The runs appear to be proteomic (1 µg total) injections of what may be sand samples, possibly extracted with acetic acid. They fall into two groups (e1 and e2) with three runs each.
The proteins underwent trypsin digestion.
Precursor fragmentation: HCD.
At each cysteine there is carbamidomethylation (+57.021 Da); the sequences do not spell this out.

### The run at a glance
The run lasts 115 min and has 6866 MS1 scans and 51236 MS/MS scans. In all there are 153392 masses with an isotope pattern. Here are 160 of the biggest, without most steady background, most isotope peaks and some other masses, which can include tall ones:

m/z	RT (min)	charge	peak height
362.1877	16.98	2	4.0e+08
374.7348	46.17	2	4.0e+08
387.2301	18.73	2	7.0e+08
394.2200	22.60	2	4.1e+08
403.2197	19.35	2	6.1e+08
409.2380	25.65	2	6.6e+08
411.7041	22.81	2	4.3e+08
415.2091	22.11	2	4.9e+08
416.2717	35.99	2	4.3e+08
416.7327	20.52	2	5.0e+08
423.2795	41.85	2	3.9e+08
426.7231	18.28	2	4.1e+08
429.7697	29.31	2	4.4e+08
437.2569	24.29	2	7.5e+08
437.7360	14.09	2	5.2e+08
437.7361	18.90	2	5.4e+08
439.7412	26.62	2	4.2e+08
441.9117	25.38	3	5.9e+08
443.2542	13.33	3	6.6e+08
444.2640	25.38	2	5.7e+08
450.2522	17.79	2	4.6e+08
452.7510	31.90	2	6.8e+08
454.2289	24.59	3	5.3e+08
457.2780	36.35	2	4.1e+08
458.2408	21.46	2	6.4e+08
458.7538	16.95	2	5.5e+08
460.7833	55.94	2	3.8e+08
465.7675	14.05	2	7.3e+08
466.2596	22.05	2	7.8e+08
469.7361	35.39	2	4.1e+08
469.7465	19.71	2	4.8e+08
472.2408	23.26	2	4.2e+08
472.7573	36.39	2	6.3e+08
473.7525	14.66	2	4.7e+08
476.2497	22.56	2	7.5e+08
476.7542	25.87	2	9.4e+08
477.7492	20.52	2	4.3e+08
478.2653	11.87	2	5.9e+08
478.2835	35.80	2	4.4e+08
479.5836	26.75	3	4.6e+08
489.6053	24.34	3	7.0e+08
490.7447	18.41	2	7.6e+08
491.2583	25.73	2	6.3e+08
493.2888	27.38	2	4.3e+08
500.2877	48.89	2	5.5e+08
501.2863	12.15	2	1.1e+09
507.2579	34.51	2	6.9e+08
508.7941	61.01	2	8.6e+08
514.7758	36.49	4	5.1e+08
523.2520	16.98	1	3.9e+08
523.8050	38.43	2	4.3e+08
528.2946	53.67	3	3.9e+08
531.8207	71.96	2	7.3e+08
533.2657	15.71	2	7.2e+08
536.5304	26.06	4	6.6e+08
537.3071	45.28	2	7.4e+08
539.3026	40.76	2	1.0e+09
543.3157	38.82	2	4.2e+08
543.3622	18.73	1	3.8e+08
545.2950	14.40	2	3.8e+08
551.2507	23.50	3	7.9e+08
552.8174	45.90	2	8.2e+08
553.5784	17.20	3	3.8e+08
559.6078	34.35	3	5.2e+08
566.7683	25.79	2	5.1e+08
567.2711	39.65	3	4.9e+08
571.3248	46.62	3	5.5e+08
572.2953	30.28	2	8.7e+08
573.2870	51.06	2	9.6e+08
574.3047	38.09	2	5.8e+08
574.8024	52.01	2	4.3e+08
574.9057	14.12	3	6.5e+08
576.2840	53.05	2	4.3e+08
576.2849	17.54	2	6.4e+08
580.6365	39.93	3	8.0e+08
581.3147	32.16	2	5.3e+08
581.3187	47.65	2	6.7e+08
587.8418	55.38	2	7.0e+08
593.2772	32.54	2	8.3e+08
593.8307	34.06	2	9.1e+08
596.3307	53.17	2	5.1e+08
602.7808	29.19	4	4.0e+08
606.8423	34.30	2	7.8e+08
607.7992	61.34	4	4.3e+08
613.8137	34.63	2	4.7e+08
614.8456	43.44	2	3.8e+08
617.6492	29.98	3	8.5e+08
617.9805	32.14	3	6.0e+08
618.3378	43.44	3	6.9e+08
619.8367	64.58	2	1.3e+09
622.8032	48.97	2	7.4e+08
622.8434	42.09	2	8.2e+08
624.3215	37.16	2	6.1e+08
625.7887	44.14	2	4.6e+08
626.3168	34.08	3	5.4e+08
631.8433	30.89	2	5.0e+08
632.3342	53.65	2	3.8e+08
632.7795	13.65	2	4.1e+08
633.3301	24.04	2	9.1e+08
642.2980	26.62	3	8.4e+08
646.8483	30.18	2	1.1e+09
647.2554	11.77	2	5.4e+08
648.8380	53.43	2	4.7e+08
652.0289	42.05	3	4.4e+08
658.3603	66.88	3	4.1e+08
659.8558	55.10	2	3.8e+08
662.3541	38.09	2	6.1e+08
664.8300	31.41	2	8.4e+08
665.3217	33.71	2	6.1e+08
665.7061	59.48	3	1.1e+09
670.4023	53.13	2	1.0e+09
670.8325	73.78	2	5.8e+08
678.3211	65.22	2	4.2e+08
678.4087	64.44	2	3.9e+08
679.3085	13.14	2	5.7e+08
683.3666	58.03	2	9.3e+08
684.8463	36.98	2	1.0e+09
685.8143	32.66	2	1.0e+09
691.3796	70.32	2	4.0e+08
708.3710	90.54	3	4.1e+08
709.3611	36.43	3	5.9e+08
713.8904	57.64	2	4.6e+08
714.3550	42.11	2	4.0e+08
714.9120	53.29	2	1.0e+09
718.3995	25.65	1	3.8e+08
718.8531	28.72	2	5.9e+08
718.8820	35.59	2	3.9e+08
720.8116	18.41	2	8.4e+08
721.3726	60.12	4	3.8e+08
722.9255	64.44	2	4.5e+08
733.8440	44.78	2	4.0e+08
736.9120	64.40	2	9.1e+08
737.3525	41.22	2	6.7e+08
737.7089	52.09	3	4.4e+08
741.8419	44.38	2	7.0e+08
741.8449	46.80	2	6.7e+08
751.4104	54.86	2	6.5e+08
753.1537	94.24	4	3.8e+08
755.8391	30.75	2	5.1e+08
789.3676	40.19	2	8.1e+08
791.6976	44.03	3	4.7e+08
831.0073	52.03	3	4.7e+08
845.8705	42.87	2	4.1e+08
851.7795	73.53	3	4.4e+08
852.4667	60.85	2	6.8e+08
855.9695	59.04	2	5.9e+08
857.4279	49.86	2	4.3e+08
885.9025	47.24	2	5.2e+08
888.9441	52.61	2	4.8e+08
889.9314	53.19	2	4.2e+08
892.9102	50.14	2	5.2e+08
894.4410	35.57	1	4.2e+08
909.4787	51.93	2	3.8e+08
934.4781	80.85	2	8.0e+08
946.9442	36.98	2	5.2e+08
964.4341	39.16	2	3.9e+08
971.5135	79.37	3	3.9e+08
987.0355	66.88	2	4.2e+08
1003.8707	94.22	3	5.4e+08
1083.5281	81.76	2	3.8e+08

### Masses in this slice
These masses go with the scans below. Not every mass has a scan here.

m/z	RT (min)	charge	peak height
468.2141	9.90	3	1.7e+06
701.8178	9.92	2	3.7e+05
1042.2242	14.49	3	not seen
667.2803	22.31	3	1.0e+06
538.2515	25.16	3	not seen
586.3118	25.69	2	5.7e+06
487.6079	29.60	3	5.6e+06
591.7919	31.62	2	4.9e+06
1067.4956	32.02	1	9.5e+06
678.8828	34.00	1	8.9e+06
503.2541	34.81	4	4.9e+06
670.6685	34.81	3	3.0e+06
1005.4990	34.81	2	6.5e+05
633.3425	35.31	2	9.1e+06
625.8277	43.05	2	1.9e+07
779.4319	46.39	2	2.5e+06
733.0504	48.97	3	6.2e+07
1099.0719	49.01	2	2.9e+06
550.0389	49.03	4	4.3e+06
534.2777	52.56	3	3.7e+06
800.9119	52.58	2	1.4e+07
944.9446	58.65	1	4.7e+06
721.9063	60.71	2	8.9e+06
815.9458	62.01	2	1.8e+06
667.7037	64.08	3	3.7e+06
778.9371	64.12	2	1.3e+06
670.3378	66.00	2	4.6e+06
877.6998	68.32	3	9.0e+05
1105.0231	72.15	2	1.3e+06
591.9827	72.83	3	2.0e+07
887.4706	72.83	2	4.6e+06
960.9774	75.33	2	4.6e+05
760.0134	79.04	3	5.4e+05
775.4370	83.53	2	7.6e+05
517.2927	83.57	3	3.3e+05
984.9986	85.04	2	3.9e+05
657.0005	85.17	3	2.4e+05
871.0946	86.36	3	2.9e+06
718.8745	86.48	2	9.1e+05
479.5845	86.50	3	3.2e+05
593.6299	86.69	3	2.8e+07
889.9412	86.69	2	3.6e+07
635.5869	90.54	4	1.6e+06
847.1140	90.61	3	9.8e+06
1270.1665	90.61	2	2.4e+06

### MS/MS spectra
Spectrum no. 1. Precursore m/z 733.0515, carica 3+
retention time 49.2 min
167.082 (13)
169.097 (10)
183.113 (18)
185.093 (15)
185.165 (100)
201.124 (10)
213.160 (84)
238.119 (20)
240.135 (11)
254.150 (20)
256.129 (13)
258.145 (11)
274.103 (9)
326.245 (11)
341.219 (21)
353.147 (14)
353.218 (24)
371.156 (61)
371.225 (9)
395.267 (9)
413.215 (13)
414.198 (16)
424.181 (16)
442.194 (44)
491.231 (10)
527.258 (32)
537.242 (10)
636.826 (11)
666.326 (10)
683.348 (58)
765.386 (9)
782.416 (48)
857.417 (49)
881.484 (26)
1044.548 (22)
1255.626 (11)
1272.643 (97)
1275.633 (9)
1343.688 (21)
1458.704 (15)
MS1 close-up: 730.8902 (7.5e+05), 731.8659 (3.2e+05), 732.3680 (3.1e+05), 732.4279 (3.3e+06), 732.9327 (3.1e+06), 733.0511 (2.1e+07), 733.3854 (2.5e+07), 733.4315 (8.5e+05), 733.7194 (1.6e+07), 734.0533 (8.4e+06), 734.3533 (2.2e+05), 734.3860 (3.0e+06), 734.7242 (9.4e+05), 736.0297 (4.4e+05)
ID: VIISAPSADAPMYVVGVNHEK
Confidence: 98%
Fragment annotation:
167.082 → int PS-H2O
169.097 → int AP
183.113 → int IS-H2O
185.093 → int PS
185.165 → a2
201.124 → int IS
213.160 → b2
238.119 → int SAP-H2O
256.129 → int SAP
258.145 → y2-H2O
274.103 → int SAD
326.245 → b3
371.156 → int PSAD
395.267 → b4-H2O
413.215 → y3
442.194 → int PSADA
491.231 → int PMYV
527.258 → y4
636.826 → y11++
666.326 → y6-NH3
683.348 → y6
782.416 → y7
857.417 → y16++
881.484 → y8
1044.548 → y9
1255.626 → y11-NH3
1272.643 → y11
1343.688 → y12
1458.704 → y13

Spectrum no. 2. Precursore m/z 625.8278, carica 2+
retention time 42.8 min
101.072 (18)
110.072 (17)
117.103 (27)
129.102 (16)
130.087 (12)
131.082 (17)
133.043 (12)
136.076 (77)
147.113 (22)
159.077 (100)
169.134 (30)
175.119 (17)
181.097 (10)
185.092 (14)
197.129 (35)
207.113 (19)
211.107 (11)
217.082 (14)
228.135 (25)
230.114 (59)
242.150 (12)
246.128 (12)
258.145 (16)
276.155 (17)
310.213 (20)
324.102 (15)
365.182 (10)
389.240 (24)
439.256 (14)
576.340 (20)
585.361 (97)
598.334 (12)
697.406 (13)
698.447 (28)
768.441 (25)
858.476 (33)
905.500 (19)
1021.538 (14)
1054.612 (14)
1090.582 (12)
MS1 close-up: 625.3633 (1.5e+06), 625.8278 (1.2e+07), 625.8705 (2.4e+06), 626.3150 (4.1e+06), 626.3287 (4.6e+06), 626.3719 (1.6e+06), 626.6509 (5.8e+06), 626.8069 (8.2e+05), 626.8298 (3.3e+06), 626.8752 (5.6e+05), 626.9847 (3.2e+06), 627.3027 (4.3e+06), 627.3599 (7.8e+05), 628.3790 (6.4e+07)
ID: TGAYCIPVIEK
Confidence: 99%
Fragment annotation:
129.102 → y1-H2O
130.087 → y1-NH3
131.082 → a2
133.043 → imm(C(cam))
136.076 → imm(Y)
147.113 → y1
159.077 → b2
169.134 → int PV-CO
197.129 → int PV
230.114 → b3
258.145 → y2-H2O
276.155 → y2
310.213 → int IPV
324.102 → int YC
389.240 → y3
439.256 → int PVIE
585.361 → y5
698.447 → y6
858.476 → y7
1021.538 → y8
Probable co-eluting peptide: VQQTDSQNAHAVFYLR/3 at m/z 626.32, with y1 175.119, b2 228.135, y4 598.334, y5 697.406, y6 768.441, y7 905.500, y9 1090.582

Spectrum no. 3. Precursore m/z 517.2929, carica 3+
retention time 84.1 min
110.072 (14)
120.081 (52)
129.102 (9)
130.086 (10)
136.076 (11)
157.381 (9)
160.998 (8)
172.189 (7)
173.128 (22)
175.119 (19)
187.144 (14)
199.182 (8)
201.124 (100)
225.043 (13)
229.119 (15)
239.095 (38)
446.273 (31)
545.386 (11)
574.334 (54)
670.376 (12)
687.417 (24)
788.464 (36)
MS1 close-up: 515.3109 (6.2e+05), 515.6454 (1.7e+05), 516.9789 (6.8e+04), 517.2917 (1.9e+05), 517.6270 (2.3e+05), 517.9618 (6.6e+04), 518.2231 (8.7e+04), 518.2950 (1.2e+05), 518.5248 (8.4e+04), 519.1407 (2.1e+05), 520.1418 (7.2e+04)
ID: DLFSVTVTLQSLAR
Confidence: 90%
Fragment annotation:
120.081 → imm(F)
175.119 → y1
201.124 → a2
229.119 → b2
446.273 → y4
574.334 → y5
687.417 → y6
788.464 → y7

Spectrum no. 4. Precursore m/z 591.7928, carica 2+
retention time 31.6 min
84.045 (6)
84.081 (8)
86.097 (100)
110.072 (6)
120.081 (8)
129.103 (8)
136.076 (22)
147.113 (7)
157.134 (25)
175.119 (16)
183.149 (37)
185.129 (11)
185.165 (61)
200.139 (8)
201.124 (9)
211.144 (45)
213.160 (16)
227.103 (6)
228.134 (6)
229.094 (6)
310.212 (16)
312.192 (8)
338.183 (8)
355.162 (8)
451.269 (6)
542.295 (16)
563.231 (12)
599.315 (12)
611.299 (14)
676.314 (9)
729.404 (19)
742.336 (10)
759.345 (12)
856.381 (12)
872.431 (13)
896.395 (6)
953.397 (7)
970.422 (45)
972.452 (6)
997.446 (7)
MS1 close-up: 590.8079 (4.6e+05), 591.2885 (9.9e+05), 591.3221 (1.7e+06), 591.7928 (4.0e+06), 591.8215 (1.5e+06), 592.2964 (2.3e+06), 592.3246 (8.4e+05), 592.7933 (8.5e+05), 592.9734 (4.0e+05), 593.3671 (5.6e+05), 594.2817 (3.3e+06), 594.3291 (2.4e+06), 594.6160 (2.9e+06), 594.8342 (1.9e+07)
ID: VINNMCIYR
Confidence: 99%
Fragment annotation:
86.097 → imm(L/I)
136.076 → imm(Y)
175.119 → y1
185.165 → a2
200.139 → int IN-CO
213.160 → b2
228.134 → int IN
229.094 → int NN
338.183 → y2
451.269 → y3
611.299 → y4
742.336 → y5
856.381 → y6
953.397 → y7-NH3
970.422 → y7

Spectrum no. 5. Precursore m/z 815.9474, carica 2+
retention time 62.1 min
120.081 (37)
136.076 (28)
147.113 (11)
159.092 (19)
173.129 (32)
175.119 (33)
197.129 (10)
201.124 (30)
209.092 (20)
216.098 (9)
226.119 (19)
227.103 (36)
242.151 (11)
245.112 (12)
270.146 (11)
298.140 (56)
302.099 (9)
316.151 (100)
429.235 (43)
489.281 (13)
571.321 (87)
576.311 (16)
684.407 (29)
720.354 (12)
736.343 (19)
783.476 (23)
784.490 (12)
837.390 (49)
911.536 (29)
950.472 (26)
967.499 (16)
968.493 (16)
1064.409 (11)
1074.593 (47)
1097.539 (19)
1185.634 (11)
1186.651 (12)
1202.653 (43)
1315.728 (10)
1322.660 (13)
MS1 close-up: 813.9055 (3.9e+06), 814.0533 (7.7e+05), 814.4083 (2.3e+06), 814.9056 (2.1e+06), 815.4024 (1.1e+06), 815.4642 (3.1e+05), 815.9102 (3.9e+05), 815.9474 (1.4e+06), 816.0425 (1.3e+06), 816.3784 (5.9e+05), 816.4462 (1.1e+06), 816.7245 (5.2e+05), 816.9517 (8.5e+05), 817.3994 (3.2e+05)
ID: [Acetyl]-TTAIQYQVIPLADR
Confidence: 99%
Fragment annotation:
136.076 → imm(Y)
175.119 → y1
227.103 → b2-H2O
242.151 → int IQ
245.112 → b2
298.140 → b3-H2O
316.151 → b3
429.235 → b4
571.321 → y5
684.407 → y6
720.354 → b6
783.476 → y7
911.536 → y8
1074.593 → y9
1185.634 → y10-NH3
1202.653 → y10
1315.728 → y11
Probable co-eluting peptide: EDGLYAIGGCSPQFLTCSGGISR/3 at m/z 815.71, with b3 302.099, y5 489.281, y6 576.311, y7 736.343, y8 837.390, y9 950.472, y10 1097.539, y12 1322.660

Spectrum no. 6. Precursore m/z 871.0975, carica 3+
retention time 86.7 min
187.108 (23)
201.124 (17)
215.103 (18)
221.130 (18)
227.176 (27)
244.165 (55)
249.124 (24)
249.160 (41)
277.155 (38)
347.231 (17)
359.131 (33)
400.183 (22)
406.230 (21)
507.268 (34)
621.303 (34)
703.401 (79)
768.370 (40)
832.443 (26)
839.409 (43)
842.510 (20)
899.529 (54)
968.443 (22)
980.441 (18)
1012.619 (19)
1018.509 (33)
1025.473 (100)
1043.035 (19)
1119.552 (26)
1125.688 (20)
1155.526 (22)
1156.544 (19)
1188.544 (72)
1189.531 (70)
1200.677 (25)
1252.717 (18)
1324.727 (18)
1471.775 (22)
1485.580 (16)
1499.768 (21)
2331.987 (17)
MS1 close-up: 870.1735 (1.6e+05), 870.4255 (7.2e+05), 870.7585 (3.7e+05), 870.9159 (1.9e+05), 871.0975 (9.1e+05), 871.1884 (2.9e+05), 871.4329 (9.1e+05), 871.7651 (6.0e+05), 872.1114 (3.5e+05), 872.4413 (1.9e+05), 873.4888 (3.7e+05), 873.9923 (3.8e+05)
ID: YLLDGTVFIGDNIYGEAFNCLSK via the M+2 peak
Confidence: 90%
Fragment annotation:
249.160 → a2
277.155 → b2
347.231 → y3
400.183 → int IGDN
507.268 → y4
621.303 → y5
768.370 → y6
839.409 → y7
968.443 → y8
1025.473 → y9
1188.544 → y10

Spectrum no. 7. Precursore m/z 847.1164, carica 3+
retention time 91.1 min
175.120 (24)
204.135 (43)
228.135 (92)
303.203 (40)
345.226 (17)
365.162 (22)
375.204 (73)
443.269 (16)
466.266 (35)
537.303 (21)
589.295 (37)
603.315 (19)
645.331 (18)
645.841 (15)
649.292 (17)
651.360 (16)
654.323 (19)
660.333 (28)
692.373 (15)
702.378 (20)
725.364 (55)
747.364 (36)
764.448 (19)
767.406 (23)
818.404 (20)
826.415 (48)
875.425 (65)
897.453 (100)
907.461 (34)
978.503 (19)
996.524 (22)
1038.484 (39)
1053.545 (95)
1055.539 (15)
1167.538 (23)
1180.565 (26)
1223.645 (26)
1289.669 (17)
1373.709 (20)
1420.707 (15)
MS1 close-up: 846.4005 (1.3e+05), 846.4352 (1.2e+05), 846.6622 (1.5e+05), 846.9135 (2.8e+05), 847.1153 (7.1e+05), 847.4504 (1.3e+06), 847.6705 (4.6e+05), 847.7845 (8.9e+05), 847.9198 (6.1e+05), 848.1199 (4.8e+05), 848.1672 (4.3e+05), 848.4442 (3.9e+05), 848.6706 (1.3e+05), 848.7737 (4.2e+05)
ID: LNFIDVATGSLGQGLGVATGMAYVGK
Confidence: 99%
Fragment annotation:
204.135 → y2
228.135 → b2
303.203 → y3
375.204 → b3
466.266 → y4
537.303 → y5
603.315 → b5
702.378 → b6
725.364 → y7
826.415 → y8
897.453 → y9
978.503 → y10-H2O
996.524 → y10
1053.545 → y11
1223.645 → y13
1373.709 → b14

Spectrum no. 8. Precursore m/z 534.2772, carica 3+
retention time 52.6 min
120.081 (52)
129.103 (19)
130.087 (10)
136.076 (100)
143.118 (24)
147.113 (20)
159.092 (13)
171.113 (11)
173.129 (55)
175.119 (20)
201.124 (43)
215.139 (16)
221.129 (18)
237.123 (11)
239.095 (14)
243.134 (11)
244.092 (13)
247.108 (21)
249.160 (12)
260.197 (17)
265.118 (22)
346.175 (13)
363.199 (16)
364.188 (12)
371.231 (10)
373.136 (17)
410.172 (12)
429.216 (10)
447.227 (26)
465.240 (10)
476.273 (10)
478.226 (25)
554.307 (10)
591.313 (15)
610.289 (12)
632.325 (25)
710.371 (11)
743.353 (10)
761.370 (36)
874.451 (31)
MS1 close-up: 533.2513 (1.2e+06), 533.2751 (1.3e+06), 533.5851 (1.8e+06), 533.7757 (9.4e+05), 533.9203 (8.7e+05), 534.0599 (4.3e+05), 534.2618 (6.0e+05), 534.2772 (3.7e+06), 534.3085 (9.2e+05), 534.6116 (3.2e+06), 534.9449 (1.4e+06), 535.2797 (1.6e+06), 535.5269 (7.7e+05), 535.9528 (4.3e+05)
ID: TVYTYVLENEELK
Confidence: 99%
Fragment annotation:
129.103 → y1-H2O
130.087 → y1-NH3
136.076 → imm(Y)
147.113 → y1
173.129 → a2
201.124 → b2
215.139 → int LE-CO
237.123 → int YT-CO
243.134 → int LE
244.092 → int EN
247.108 → int YT-H2O
260.197 → y2
265.118 → int YT
346.175 → b3-H2O
364.188 → b3
371.231 → y3-H2O
373.136 → int ENE
429.216 → y7-NH3++
447.227 → b4-H2O
465.240 → b4
610.289 → b5-H2O
632.325 → y5
743.353 → y6-H2O
761.370 → y6
874.451 → y7

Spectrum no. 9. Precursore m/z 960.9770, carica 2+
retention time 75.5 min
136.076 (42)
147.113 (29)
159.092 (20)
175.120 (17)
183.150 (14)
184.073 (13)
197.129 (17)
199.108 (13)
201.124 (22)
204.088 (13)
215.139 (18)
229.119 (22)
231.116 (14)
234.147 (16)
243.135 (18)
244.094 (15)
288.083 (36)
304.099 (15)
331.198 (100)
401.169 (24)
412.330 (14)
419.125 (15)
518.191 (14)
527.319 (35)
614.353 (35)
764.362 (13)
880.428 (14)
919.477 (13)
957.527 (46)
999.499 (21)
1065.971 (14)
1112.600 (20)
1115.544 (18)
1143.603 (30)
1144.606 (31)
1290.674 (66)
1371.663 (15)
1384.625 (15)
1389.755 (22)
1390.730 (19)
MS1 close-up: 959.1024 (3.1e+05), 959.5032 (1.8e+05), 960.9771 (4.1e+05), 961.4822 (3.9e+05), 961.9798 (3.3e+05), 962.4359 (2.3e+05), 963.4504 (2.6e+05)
ID: IDGDMVFWTELSPVPSK
Confidence: 99%
Fragment annotation:
147.113 → y1
159.092 → imm(W)
197.129 → int PV
201.124 → a2
215.139 → int EL-CO
229.119 → b2
231.116 → int MV
234.147 → y2
243.135 → int EL
288.083 → int DGD
304.099 → int GDM
331.198 → y3
401.169 → b4
419.125 → int DGDM
527.319 → y5
614.353 → y6
957.527 → y9
1143.603 → y10
1144.606 → y10 M+1
1290.674 → y11
1389.755 → y12

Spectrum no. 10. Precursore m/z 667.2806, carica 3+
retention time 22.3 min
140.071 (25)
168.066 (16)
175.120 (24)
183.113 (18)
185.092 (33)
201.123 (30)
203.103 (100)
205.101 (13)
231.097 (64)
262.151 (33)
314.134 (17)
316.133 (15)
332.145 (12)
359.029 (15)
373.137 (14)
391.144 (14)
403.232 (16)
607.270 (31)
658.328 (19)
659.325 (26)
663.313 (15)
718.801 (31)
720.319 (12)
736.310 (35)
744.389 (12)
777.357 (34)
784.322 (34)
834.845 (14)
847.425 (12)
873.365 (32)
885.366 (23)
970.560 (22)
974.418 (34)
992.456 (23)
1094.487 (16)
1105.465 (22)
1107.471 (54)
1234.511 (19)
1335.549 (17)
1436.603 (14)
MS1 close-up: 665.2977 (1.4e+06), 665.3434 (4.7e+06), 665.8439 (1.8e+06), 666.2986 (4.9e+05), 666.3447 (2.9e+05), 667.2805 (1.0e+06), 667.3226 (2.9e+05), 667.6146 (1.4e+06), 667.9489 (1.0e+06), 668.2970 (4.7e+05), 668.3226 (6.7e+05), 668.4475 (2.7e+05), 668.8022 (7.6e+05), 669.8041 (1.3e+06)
ID: TETTMTTEMTHESEESR
Confidence: 99%
Fragment annotation:
175.120 → y1
203.103 → a2
231.097 → b2
262.151 → y2
314.134 → b3-H2O
332.145 → b3
607.270 → y5
718.801 → y12++
736.310 → y6
784.322 → y13++
834.845 → y14++
873.365 → y7
885.366 → y15++
974.418 → y8
1105.465 → y9
1234.511 → y10
1335.549 → y11
1436.603 → y12

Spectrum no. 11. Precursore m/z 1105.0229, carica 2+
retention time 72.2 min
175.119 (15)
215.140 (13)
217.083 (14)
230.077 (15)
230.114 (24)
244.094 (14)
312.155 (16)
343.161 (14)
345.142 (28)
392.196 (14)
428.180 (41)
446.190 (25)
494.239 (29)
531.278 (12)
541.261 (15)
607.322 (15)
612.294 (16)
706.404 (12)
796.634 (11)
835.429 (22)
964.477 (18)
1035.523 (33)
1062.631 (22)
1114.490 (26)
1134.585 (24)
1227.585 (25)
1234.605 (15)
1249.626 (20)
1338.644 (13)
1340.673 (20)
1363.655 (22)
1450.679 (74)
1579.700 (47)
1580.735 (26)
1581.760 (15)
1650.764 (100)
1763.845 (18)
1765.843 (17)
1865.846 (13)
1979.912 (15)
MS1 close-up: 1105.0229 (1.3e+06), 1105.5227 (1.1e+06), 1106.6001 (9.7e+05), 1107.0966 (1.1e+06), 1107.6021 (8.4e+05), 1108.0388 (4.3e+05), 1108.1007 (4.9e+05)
ID: TQDTIAESNDVAEEVLSTMR
Confidence: 99%
Fragment annotation:
175.119 → y1
215.140 → int TI
217.083 → int DT
230.077 → int ND
230.114 → b2
244.094 → int QD
345.142 → b3
428.180 → b4-H2O
446.190 → b4
494.239 → y4
541.261 → b5-H2O
607.322 → y5
612.294 → b6-H2O
706.404 → y6
835.429 → y7
964.477 → y8
1035.523 → y9
1134.585 → y10
1249.626 → y11
1363.655 → y12
1450.679 → y13
1579.700 → y14
1650.764 → y15
1763.845 → y16
1979.912 → y18

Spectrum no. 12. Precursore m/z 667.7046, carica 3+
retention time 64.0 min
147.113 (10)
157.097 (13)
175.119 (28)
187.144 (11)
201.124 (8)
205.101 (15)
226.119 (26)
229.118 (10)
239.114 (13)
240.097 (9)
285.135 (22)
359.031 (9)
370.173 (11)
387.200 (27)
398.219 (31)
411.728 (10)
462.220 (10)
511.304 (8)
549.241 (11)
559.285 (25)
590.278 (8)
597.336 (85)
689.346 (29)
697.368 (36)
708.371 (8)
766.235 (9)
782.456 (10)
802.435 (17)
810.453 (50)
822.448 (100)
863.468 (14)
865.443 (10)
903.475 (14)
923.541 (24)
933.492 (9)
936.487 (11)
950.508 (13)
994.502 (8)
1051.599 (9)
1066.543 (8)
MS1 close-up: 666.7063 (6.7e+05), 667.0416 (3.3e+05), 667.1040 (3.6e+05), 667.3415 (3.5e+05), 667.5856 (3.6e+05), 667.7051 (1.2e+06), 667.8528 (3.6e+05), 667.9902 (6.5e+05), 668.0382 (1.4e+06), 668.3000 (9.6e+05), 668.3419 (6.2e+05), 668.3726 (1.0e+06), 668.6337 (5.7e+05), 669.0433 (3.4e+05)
ID: FHLIADLLQQPQPLPDR
Confidence: 99%
Fragment annotation:
175.119 → y1
201.124 → int DL-CO
226.119 → int QP
229.118 → int DL
285.135 → b2
370.173 → y3-NH3
387.200 → y3
398.219 → b3
411.728 → y7++
511.304 → b4
597.336 → y5
697.368 → b6
708.371 → y6-NH3
782.456 → a7
810.453 → b7
822.448 → y7
923.541 → b8
950.508 → y8
1051.599 → b9

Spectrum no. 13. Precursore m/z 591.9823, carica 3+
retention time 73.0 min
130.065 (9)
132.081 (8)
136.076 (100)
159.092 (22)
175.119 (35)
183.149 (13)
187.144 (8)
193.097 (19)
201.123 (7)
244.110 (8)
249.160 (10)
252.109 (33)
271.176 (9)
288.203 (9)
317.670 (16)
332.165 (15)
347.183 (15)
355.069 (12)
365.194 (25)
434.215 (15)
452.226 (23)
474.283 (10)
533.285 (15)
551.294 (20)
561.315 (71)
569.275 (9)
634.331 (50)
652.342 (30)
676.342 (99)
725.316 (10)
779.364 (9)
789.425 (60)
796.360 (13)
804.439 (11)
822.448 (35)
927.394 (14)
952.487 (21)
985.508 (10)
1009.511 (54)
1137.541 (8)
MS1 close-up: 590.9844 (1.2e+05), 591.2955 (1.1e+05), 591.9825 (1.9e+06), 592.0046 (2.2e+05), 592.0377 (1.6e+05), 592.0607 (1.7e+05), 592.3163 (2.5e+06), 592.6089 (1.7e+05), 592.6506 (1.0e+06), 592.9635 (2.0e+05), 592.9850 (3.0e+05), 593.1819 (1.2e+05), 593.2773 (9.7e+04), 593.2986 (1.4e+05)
ID: HNISVTLGYLDSWLR
Confidence: 99%
Fragment annotation:
136.076 → imm(Y)
159.092 → imm(W)
175.119 → y1
201.123 → int IS
252.109 → b2
271.176 → y2-NH3
288.203 → y2
317.670 → b6-H2O++
347.183 → b3-H2O
365.194 → b3
434.215 → b4-H2O
452.226 → b4
474.283 → y3
533.285 → b5-H2O
551.294 → b5
561.315 → y4
634.331 → b6-H2O
652.342 → b6
676.342 → y5
789.425 → y6
804.439 → b8-H2O
822.448 → b8
952.487 → y7
985.508 → b9
1009.511 → y8

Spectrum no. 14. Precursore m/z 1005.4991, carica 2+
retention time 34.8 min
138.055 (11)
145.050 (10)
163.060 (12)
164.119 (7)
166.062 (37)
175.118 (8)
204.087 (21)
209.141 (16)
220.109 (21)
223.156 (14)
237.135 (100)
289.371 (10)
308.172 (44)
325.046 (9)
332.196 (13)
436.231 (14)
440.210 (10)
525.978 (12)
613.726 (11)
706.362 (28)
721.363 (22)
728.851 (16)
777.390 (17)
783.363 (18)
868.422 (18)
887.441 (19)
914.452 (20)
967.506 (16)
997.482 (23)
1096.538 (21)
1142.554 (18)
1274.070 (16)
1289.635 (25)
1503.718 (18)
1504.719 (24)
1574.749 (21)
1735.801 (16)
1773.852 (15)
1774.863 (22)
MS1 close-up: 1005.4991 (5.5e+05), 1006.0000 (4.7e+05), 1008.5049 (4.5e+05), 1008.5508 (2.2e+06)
ID: VHAQADVFVEHATCIANK
Confidence: 99%
Fragment annotation:
209.141 → a2
237.135 → b2
308.172 → b3
332.196 → y3
436.231 → b4
706.362 → y6
721.363 → b7
777.390 → y7
783.363 → b14++
868.422 → b8
887.441 → y16++
914.452 → y8
967.506 → b9
1096.538 → b10
1142.554 → y10
1289.635 → y11
1503.718 → y13
1504.719 → y13 M+1
1574.749 → y14
1773.852 → y16
1774.863 → y16 M+1

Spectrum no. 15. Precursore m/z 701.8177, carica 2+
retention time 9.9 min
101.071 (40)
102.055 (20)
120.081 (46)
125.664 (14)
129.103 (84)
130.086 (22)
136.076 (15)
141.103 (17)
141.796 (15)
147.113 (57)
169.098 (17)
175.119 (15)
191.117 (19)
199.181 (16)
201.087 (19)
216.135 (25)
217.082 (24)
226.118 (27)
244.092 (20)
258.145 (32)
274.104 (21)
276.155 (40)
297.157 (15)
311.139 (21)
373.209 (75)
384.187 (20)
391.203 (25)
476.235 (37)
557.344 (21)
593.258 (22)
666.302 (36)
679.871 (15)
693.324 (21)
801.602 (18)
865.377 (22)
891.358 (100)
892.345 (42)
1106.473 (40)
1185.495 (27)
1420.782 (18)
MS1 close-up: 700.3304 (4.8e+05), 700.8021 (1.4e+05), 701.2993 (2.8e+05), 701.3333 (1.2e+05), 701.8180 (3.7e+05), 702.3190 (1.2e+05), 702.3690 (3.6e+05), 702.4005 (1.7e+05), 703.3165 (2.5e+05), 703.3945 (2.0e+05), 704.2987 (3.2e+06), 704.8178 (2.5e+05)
ID: APQSKPDEDEMR
Confidence: 98%
Fragment annotation:
101.071 → imm(Q)
102.055 → imm(E)
141.103 → a2
169.098 → b2
175.119 → y1
297.157 → b3
384.187 → b4
666.302 → y11++
891.358 → y7
1106.473 → y9

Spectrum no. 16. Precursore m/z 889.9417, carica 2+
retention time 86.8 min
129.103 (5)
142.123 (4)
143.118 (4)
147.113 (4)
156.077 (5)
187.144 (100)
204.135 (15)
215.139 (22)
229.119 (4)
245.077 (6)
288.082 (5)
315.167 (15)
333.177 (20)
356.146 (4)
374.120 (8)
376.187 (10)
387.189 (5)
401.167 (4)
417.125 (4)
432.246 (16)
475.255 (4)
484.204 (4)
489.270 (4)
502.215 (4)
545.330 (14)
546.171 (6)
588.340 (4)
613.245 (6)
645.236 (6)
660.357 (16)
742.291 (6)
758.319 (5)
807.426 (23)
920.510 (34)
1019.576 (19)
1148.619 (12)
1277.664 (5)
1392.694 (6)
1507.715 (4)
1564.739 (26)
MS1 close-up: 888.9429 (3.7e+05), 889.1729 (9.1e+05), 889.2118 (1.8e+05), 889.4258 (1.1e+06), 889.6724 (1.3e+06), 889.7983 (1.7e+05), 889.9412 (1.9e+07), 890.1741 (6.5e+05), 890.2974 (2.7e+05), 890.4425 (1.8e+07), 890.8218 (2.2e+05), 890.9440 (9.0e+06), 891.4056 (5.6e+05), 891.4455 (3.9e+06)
ID: TLGDDEEVLFDLVEGK
Confidence: 99%
Fragment annotation:
129.103 → y1-H2O
147.113 → y1
187.144 → a2
204.135 → y2
215.139 → b2
229.119 → int EV
245.077 → int DE
288.082 → int GDD
315.167 → y3-H2O
333.177 → y3
374.120 → int DEE
376.187 → int LFD
387.189 → b4
401.167 → int LGDD
417.125 → int GDDE
432.246 → y4
475.255 → int VLFD
484.204 → b5-H2O
489.270 → int EVLF
502.215 → b5
545.330 → y5
613.245 → b6-H2O
660.357 → y6
742.291 → b7-H2O
807.426 → y7
920.510 → y8
1019.576 → y9
1148.619 → y10
1277.664 → y11
1392.694 → y12
1507.715 → y13
1564.739 → y14

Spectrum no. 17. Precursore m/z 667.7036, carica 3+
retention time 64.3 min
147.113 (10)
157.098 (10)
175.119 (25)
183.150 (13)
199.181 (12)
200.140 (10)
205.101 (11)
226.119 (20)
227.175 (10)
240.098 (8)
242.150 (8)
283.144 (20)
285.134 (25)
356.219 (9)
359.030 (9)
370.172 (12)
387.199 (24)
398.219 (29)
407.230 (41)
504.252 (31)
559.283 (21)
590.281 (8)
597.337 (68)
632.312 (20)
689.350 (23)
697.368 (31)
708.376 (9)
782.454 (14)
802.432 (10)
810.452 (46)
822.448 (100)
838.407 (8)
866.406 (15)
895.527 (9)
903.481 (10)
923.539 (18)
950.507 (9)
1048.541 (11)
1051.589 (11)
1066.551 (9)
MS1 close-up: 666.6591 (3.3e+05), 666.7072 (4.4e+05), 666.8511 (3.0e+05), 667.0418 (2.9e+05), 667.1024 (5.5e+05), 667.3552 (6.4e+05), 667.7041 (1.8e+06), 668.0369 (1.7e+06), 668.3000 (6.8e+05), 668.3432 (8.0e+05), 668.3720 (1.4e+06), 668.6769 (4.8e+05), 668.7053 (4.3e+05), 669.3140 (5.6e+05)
The same precursor as scan 12 and at about the same time. The peaks in common include scan 12's b7, b8, b9, y1, y3, y5, y7 and y8.
ID: FHLIADLLQQPQPLPDR
Confidence: 99%
Fragment annotation:
175.119 → y1
199.181 → int LI-CO
226.119 → int QP
227.175 → int LI
242.150 → int LQ
285.134 → b2
370.172 → y3-NH3
387.199 → y3
398.219 → b3
597.337 → y5
697.368 → b6
782.454 → a7
810.452 → b7
822.448 → y7
923.539 → b8
950.507 → y8
1051.589 → b9

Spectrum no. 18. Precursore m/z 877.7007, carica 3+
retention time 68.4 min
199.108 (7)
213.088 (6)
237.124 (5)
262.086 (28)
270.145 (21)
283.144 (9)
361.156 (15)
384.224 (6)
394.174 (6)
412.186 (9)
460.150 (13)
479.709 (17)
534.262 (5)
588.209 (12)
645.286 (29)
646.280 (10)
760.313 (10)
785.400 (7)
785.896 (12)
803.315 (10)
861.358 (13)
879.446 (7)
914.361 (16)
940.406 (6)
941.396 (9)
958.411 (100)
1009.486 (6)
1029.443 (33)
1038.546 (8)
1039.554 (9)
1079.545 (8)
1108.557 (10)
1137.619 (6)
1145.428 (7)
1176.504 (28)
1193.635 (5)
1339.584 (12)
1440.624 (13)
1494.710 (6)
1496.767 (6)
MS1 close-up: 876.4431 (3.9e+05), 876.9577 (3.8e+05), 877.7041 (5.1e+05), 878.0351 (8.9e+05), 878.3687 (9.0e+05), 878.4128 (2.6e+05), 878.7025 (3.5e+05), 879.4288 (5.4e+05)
ID: TCVPSCDQGWTYFAPTDFCYR
Confidence: 99%
Fragment annotation:
199.108 → int PT
262.086 → b2
270.145 → int APT
361.156 → b3
394.174 → int TYF-H2O
412.186 → int TYF
460.150 → int PSCD
479.709 → y7++
588.209 → int PSCDQ
645.286 → y4
760.313 → y5
861.358 → y6
940.406 → y7-H2O
941.396 → y7-NH3
958.411 → y7
1029.443 → y8
1176.504 → y9
1339.584 → y10
1440.624 → y11

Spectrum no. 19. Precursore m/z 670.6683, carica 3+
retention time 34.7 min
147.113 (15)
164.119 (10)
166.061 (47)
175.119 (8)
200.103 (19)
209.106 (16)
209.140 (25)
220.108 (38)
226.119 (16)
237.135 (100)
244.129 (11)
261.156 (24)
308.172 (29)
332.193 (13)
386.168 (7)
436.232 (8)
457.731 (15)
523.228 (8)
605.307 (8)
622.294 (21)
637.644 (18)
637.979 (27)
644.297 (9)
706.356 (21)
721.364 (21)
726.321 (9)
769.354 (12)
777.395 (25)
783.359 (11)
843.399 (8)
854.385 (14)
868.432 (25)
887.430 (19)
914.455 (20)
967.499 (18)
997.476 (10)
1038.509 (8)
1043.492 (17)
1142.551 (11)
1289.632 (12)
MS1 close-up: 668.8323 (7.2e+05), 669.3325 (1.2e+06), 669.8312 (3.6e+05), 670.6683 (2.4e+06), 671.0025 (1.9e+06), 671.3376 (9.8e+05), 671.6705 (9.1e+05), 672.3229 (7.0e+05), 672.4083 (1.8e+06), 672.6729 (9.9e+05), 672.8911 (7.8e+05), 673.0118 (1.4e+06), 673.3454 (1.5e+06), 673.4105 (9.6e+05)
Same neutral mass as scan 14, in a different charge state and at about the same time. Shared peaks include that scan's b9, b14++, y3, y6, y7, y8, y11 and y16++.
ID: VHAQADVFVEHATCIANK
Confidence: 99%
Fragment annotation:
147.113 → y1
200.103 → int AQ
209.140 → a2
237.135 → b2
244.129 → y2-NH3
261.156 → y2
308.172 → b3
332.193 → y3
386.168 → int AQAD
436.232 → b4
457.731 → y8++
605.307 → y5
622.294 → b6
637.644 → y17+++
637.979 → y17+++ M+1
706.356 → y6
721.364 → b7
777.395 → y7
783.359 → b14++
843.399 → y15-NH3++
868.432 → b8
887.430 → y16++
914.455 → y8
967.499 → b9
1043.492 → y9
1289.632 → y11

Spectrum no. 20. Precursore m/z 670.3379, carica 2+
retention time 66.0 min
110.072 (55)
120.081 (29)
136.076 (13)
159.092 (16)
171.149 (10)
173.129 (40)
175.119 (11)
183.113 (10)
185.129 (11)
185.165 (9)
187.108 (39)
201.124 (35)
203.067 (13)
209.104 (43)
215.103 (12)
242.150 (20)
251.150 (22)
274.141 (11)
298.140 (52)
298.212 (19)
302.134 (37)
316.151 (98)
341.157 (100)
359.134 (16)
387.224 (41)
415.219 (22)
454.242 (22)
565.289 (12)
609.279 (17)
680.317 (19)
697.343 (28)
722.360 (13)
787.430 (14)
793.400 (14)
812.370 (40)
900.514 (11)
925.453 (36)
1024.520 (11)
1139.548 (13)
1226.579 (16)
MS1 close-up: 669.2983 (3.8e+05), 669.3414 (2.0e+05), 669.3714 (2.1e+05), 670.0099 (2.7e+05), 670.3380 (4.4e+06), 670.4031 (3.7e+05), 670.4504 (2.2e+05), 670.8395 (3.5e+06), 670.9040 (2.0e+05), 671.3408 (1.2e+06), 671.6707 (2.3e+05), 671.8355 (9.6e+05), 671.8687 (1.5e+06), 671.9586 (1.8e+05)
ID: ISDVLDGWLHAN
Confidence: 99%
Fragment annotation:
110.072 → imm(H)
159.092 → imm(W)
173.129 → a2
183.113 → b2-H2O
187.108 → int DV-CO
201.124 → b2
203.067 → int SD
209.104 → int HA
215.103 → int DV
251.150 → int LH
298.140 → b3-H2O
302.134 → int SDV
316.151 → b3
341.157 → y3
359.134 → int DGW
387.224 → a4
415.219 → b4
454.242 → y4
680.317 → y6-NH3
697.343 → y6
812.370 → y7
925.453 → y8
1024.520 → y9
1139.548 → y10
1226.579 → y11

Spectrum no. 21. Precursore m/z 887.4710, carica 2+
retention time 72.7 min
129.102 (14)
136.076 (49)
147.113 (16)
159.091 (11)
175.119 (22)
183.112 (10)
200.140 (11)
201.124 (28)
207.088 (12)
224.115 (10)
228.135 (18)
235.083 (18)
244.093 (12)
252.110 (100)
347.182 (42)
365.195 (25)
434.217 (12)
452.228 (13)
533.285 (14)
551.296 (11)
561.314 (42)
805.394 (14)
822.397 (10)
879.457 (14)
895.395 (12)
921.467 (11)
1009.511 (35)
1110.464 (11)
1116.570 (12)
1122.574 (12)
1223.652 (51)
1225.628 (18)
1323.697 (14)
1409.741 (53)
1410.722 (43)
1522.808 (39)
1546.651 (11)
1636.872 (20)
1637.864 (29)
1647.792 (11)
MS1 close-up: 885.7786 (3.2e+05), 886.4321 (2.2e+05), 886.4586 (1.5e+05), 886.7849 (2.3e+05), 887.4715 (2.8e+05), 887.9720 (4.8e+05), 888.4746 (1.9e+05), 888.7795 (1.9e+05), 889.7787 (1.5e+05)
The same neutral mass as scan 13, in a different charge state and at about the same time. The peaks in common include that scan's b2, b3, b4, b5, y1, y4 and y8.
ID: HNISVTLGYLDSWLR
Confidence: 99%
Fragment annotation:
136.076 → imm(Y)
159.091 → imm(W)
175.119 → y1
183.112 → int IS-H2O
200.140 → int NI-CO
201.124 → int IS
224.115 → a2
228.135 → int NI
235.083 → b2-NH3
252.110 → b2
347.182 → b3-H2O
365.195 → b3
434.217 → b4-H2O
452.228 → b4
533.285 → b5-H2O
551.296 → b5
561.314 → y4
1009.511 → y8
1223.652 → y10
1409.741 → y12
1522.808 → y13
1636.872 → y14
1637.864 → y14 M+1

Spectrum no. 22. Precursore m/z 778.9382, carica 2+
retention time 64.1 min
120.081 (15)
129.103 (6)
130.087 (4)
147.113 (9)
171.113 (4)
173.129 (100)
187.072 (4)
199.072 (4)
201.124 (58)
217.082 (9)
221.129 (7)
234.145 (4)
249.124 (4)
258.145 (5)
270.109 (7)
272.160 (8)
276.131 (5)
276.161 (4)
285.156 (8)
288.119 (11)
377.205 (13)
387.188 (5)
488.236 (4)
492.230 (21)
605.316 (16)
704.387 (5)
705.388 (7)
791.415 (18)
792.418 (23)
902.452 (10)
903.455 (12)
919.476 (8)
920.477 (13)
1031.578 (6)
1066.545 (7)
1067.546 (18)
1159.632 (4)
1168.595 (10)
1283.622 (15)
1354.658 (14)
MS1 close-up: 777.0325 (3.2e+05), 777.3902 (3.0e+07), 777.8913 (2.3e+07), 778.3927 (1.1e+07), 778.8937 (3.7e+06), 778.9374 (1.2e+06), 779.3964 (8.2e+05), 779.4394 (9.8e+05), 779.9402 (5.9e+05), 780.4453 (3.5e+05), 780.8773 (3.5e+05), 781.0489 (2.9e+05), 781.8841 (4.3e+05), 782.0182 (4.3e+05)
ID: VANIQSQLENLISK
Confidence: 90%
Fragment annotation:
129.103 → y1-H2O
130.087 → y1-NH3
147.113 → y1
171.113 → b2
234.145 → y2
285.156 → b3
1031.578 → y9
1159.632 → y10

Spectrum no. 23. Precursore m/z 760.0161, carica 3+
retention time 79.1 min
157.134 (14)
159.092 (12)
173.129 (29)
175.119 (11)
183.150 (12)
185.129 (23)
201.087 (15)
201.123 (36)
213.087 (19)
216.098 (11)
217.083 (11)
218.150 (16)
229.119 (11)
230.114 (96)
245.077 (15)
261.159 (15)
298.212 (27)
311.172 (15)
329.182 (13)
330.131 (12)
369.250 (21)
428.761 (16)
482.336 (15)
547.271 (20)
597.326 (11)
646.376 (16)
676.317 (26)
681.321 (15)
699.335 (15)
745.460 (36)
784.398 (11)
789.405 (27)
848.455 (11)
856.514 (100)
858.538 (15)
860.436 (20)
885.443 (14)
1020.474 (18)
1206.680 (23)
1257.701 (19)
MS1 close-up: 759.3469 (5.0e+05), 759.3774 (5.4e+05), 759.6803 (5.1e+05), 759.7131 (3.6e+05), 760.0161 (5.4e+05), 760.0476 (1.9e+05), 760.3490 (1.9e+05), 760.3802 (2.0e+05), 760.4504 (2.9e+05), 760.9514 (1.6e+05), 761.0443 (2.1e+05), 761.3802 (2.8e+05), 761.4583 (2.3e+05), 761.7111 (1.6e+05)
ID: EELQQALDEAECALEAEEAK via the M+2 peak
Confidence: 90%
Fragment annotation:
201.123 → y2-NH3
218.150 → y2
329.182 → y3-H2O
330.131 → int EAE
547.271 → y5
676.317 → y6
681.321 → b6-H2O
699.335 → b6
789.405 → y7
860.436 → y8
1020.474 → y9

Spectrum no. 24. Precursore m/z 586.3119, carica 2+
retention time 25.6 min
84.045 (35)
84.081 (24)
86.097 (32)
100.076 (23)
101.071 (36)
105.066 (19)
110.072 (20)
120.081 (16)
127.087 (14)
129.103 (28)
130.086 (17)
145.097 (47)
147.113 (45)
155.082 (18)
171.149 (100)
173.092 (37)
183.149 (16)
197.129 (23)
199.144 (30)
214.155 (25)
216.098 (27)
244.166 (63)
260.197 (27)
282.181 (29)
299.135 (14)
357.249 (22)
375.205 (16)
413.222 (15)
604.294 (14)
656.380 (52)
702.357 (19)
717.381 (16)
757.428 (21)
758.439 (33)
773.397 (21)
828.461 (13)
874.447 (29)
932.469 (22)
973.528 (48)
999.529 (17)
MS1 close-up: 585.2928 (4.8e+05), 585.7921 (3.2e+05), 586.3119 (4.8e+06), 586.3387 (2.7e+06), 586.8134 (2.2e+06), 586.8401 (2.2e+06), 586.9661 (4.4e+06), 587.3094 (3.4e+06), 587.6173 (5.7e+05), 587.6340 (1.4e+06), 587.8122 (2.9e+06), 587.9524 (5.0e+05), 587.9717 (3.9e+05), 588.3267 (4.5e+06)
ID: ATGNATPIAMPK
Confidence: 99%
Fragment annotation:
84.081 → imm(K-NH3)
86.097 → imm(L/I)
129.103 → y1-H2O
130.086 → y1-NH3
145.097 → a2
147.113 → y1
155.082 → b2-H2O
173.092 → b2
244.166 → y2
282.181 → int PIA
375.205 → y3
413.222 → int PIAM
656.380 → y6
757.428 → y7
828.461 → y8
999.529 → y10
Probable co-eluting peptide: QGSVQASQVTAANCPLK/3 at m/z 586.97, with y2 260.197, y3 357.249, y6 702.357, y7 773.397, y8 874.447

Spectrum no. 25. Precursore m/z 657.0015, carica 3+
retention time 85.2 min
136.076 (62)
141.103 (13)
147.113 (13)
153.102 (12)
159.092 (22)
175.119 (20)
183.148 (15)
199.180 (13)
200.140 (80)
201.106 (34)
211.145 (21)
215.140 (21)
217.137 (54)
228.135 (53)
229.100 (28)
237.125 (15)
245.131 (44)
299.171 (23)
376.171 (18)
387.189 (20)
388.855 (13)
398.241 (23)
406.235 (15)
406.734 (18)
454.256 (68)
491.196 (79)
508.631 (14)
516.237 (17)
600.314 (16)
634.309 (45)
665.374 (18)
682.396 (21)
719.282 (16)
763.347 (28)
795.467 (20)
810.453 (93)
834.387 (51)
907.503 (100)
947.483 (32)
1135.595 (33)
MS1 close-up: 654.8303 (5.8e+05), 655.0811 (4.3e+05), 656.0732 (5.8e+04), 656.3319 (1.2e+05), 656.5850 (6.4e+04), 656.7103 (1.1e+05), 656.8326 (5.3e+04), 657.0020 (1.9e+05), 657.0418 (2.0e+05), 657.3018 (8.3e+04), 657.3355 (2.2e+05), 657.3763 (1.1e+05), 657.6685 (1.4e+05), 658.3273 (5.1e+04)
ID: MIVPMFDPMPPLYYVR
Confidence: 90%
Fragment annotation:
136.076 → imm(Y)
175.119 → y1
183.148 → int PL-CO
201.106 → int PM-CO
211.145 → int PL
217.137 → a2
229.100 → int PM
245.131 → b2
376.171 → int PMF
454.256 → y7++
491.196 → int PMFD
600.314 → y4
810.453 → y6
834.387 → b7
907.503 → y7
1135.595 → y9
Probable co-eluting peptide: NIAVGGGLLLLLAETQEEK/3 at m/z 656.71, with y1 147.113, b2 228.135, b3 299.171, b4 398.241, y6 763.347, b9 795.467

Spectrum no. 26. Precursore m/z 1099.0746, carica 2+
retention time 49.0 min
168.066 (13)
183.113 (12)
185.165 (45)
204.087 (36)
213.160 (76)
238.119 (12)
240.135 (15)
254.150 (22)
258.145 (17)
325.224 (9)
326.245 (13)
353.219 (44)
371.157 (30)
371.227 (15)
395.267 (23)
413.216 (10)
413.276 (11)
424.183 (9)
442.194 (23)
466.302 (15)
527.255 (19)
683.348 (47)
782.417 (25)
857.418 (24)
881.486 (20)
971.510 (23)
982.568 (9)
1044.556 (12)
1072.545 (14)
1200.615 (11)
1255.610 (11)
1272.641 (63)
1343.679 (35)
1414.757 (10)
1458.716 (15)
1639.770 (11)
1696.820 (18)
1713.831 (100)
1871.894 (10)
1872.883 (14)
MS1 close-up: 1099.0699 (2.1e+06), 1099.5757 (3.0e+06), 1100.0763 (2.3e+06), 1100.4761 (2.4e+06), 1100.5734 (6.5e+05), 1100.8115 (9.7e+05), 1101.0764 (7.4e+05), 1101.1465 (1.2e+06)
The same neutral mass as scan 1, in a different charge state and at about the same time. The peaks in common include that scan's y6, y7, y8, y9, y11, y12, y13 and y16++.
ID: VIISAPSADAPMYVVGVNHEK
Confidence: 95%
Fragment annotation:
185.165 → a2
213.160 → b2
258.145 → y2-H2O
326.245 → b3
371.157 → int PSAD
395.267 → b4-H2O
413.216 → y3
413.276 → b4
442.194 → int PSADA
466.302 → b5-H2O
527.255 → y4
683.348 → y6
782.417 → y7
857.418 → y16++
881.486 → y8
1044.556 → y9
1255.610 → y11-NH3
1272.641 → y11
1343.679 → y12
1458.716 → y13
1713.831 → y16
1871.894 → y18
1872.883 → y18 M+1

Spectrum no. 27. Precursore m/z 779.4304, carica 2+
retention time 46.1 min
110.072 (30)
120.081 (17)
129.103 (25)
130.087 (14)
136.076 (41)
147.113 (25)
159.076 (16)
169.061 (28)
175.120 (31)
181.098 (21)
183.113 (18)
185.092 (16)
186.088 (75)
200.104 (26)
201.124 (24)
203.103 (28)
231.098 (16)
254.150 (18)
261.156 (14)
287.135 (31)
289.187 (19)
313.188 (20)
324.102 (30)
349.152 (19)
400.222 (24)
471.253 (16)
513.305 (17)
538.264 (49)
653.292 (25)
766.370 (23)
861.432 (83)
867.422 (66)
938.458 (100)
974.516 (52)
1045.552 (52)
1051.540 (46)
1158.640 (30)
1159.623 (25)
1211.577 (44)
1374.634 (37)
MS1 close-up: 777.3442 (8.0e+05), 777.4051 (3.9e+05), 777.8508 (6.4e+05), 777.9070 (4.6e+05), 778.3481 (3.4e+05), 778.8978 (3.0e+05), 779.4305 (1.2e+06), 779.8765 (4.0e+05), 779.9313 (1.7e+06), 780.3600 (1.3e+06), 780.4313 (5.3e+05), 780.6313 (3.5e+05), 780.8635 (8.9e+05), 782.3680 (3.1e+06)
ID: LSAQLALGENSDVIK
Confidence: 90%
Fragment annotation:
129.103 → y1-H2O
130.087 → y1-NH3
147.113 → y1
183.113 → b2-H2O
201.124 → b2
254.150 → b3-H2O
287.135 → int SAQ
313.188 → int AQL
400.222 → b4
513.305 → b5
861.432 → y8
974.516 → y9
1045.552 → y10
1158.640 → y11

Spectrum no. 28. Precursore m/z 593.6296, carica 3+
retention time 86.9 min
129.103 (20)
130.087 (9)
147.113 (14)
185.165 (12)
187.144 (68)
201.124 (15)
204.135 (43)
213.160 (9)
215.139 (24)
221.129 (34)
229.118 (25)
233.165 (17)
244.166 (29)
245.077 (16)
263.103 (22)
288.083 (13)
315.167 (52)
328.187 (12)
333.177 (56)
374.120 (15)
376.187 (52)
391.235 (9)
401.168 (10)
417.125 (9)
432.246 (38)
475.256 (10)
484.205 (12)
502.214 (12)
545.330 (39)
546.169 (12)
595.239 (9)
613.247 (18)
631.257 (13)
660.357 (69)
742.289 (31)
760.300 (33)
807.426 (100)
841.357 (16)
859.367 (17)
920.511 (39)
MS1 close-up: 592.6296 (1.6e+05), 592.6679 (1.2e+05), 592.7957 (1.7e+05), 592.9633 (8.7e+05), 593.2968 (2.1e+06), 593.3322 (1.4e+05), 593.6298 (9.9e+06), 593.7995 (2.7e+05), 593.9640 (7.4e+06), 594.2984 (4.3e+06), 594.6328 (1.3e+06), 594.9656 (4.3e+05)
Same neutral mass as scan 16, in a different charge state and at about the same time. Recurring here: that scan's y1, y2, y3, y4, y5, y6, y7 and y8.
ID: TLGDDEEVLFDLVEGK
Confidence: 99%
Fragment annotation:
129.103 → y1-H2O
130.087 → y1-NH3
147.113 → y1
185.165 → int VL-CO
187.144 → a2
201.124 → int EV-CO
204.135 → y2
213.160 → int VL
215.139 → b2
229.118 → int EV
244.166 → a3
245.077 → int DE
263.103 → int FD
288.083 → int GDD
315.167 → y3-H2O
328.187 → int DLV
333.177 → y3
374.120 → int DEE
376.187 → int LFD
401.168 → int LGDD
417.125 → int GDDE
432.246 → y4
475.256 → int VLFD
484.205 → b5-H2O
502.214 → b5
545.330 → y5
613.247 → b6-H2O
631.257 → b6
660.357 → y6
742.289 → b7-H2O
760.300 → b7
807.426 → y7
841.357 → b8-H2O
859.367 → b8
920.511 → y8

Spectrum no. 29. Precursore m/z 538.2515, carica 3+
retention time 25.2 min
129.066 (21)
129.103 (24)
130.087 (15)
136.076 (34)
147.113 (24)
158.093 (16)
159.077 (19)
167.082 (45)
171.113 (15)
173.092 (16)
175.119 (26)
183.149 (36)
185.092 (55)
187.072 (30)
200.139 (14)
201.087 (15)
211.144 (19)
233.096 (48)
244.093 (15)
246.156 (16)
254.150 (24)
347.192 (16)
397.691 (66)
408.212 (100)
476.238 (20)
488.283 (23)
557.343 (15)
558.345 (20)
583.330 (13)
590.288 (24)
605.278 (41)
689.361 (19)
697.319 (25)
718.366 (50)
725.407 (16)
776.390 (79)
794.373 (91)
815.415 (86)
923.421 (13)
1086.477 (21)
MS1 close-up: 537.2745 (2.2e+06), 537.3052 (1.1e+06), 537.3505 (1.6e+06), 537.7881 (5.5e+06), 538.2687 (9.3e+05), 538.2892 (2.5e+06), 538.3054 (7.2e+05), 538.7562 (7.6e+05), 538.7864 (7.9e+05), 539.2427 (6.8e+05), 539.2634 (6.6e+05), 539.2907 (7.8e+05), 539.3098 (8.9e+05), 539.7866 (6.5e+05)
ID: GQEHEMDGQLIEAR
Confidence: 60%
Fragment annotation:
158.093 → a2
175.119 → y1
246.156 → y2
488.283 → y4
Probable co-eluting peptide: ATVAAIYEPPQHCR/3 at m/z 538.27, with b2 173.092, y5 697.319, y6 794.373, y7 923.421, y8 1086.477

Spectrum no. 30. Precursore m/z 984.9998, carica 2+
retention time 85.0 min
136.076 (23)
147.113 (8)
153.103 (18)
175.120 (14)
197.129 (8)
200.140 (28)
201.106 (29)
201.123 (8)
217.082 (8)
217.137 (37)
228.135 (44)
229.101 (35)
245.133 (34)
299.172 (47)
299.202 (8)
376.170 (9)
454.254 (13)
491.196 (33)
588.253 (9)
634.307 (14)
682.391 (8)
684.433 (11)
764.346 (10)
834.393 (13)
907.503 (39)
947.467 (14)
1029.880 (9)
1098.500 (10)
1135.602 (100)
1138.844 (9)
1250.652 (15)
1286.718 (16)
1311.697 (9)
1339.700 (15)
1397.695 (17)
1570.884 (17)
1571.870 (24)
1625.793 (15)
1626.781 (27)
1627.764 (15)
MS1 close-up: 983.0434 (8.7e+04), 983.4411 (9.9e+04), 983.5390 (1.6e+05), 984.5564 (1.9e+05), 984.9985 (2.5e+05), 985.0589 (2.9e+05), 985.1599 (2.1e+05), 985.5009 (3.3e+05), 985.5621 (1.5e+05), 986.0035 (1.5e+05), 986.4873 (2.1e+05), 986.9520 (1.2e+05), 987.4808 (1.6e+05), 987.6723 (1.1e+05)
The same neutral mass as scan 25, in a different charge state and at about the same time. Recurring here: that scan's b2, b7, y1, y7 and y9.
ID: MIVPMFDPMPPLYYVR
Confidence: 90%
Fragment annotation:
136.076 → imm(Y)
175.120 → y1
217.137 → a2
245.133 → b2
376.170 → int PMF
491.196 → int PMFD
588.253 → int PMFDP
834.393 → b7
907.503 → y7
1135.602 → y9
1397.695 → y11
1625.793 → y13

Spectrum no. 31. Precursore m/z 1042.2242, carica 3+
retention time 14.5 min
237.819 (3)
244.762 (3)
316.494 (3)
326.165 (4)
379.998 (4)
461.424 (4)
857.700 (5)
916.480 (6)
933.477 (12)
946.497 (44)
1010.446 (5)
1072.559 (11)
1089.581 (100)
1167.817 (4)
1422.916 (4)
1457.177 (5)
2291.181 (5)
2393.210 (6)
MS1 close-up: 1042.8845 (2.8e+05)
ID: no peptide assigned

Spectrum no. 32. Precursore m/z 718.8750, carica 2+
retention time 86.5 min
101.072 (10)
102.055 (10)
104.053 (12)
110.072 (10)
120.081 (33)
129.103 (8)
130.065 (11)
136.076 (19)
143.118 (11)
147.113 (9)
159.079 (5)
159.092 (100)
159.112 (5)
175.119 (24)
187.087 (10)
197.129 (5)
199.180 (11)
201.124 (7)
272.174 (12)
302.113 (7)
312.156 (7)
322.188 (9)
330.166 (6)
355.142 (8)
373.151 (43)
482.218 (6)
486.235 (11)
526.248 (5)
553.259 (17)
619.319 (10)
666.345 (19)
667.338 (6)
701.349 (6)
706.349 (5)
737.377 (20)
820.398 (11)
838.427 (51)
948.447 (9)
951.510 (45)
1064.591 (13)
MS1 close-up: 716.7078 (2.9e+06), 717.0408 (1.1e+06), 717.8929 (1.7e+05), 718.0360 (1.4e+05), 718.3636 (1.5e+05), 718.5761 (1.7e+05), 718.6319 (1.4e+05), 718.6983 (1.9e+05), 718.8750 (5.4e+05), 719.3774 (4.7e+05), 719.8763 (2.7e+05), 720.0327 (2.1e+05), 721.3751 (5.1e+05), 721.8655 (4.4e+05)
ID: ADWLITALACFR
Confidence: 99%
Fragment annotation:
120.081 → imm(F)
159.079 → a2
159.092 → imm(W)
175.119 → y1
302.113 → int DW
322.188 → y2
355.142 → b3-H2O
373.151 → b3
482.218 → y3
486.235 → b4
553.259 → y4
666.345 → y5
737.377 → y6
838.427 → y7
951.510 → y8
1064.591 → y9

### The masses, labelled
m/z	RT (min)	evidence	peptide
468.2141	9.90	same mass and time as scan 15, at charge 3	APQSKPDEDEMR
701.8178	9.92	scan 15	APQSKPDEDEMR
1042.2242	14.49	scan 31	unknown
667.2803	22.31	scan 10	TETTMTTEMTHESEESR
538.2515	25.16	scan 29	GQEHEMDGQLIEAR (uncertain)
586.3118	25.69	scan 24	ATGNATPIAMPK
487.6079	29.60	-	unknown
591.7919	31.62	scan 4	VINNMCIYR
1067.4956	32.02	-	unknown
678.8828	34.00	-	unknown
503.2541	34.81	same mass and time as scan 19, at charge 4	VHAQADVFVEHATCIANK
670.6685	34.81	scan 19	VHAQADVFVEHATCIANK
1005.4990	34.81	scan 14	VHAQADVFVEHATCIANK
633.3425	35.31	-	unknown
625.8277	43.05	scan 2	TGAYCIPVIEK
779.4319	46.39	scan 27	LSAQLALGENSDVIK
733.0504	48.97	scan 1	VIISAPSADAPMYVVGVNHEK
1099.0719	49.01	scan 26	VIISAPSADAPMYVVGVNHEK
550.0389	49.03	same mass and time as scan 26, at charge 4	VIISAPSADAPMYVVGVNHEK
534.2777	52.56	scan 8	TVYTYVLENEELK
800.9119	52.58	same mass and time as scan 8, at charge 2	TVYTYVLENEELK
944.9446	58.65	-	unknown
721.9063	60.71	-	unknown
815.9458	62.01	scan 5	[Acetyl]-TTAIQYQVIPLADR
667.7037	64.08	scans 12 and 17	FHLIADLLQQPQPLPDR
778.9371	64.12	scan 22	VANIQSQLENLISK
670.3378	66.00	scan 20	ISDVLDGWLHAN
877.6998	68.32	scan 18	TCVPSCDQGWTYFAPTDFCYR
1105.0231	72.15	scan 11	TQDTIAESNDVAEEVLSTMR
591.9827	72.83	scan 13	HNISVTLGYLDSWLR
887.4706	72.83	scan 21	HNISVTLGYLDSWLR
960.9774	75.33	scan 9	IDGDMVFWTELSPVPSK
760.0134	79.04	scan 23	EELQQALDEAECALEAEEAK via the M+2 peak
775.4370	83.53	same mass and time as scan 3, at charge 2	DLFSVTVTLQSLAR
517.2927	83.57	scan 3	DLFSVTVTLQSLAR
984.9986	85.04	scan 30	MIVPMFDPMPPLYYVR
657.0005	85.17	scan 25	MIVPMFDPMPPLYYVR
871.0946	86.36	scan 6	YLLDGTVFIGDNIYGEAFNCLSK via the M+2 peak
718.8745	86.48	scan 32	ADWLITALACFR
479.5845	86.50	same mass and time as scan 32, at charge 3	ADWLITALACFR
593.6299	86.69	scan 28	TLGDDEEVLFDLVEGK
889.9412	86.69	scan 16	TLGDDEEVLFDLVEGK
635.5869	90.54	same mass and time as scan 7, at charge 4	LNFIDVATGSLGQGLGVATGMAYVGK
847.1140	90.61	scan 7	LNFIDVATGSLGQGLGVATGMAYVGK
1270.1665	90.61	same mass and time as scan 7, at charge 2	LNFIDVATGSLGQGLGVATGMAYVGK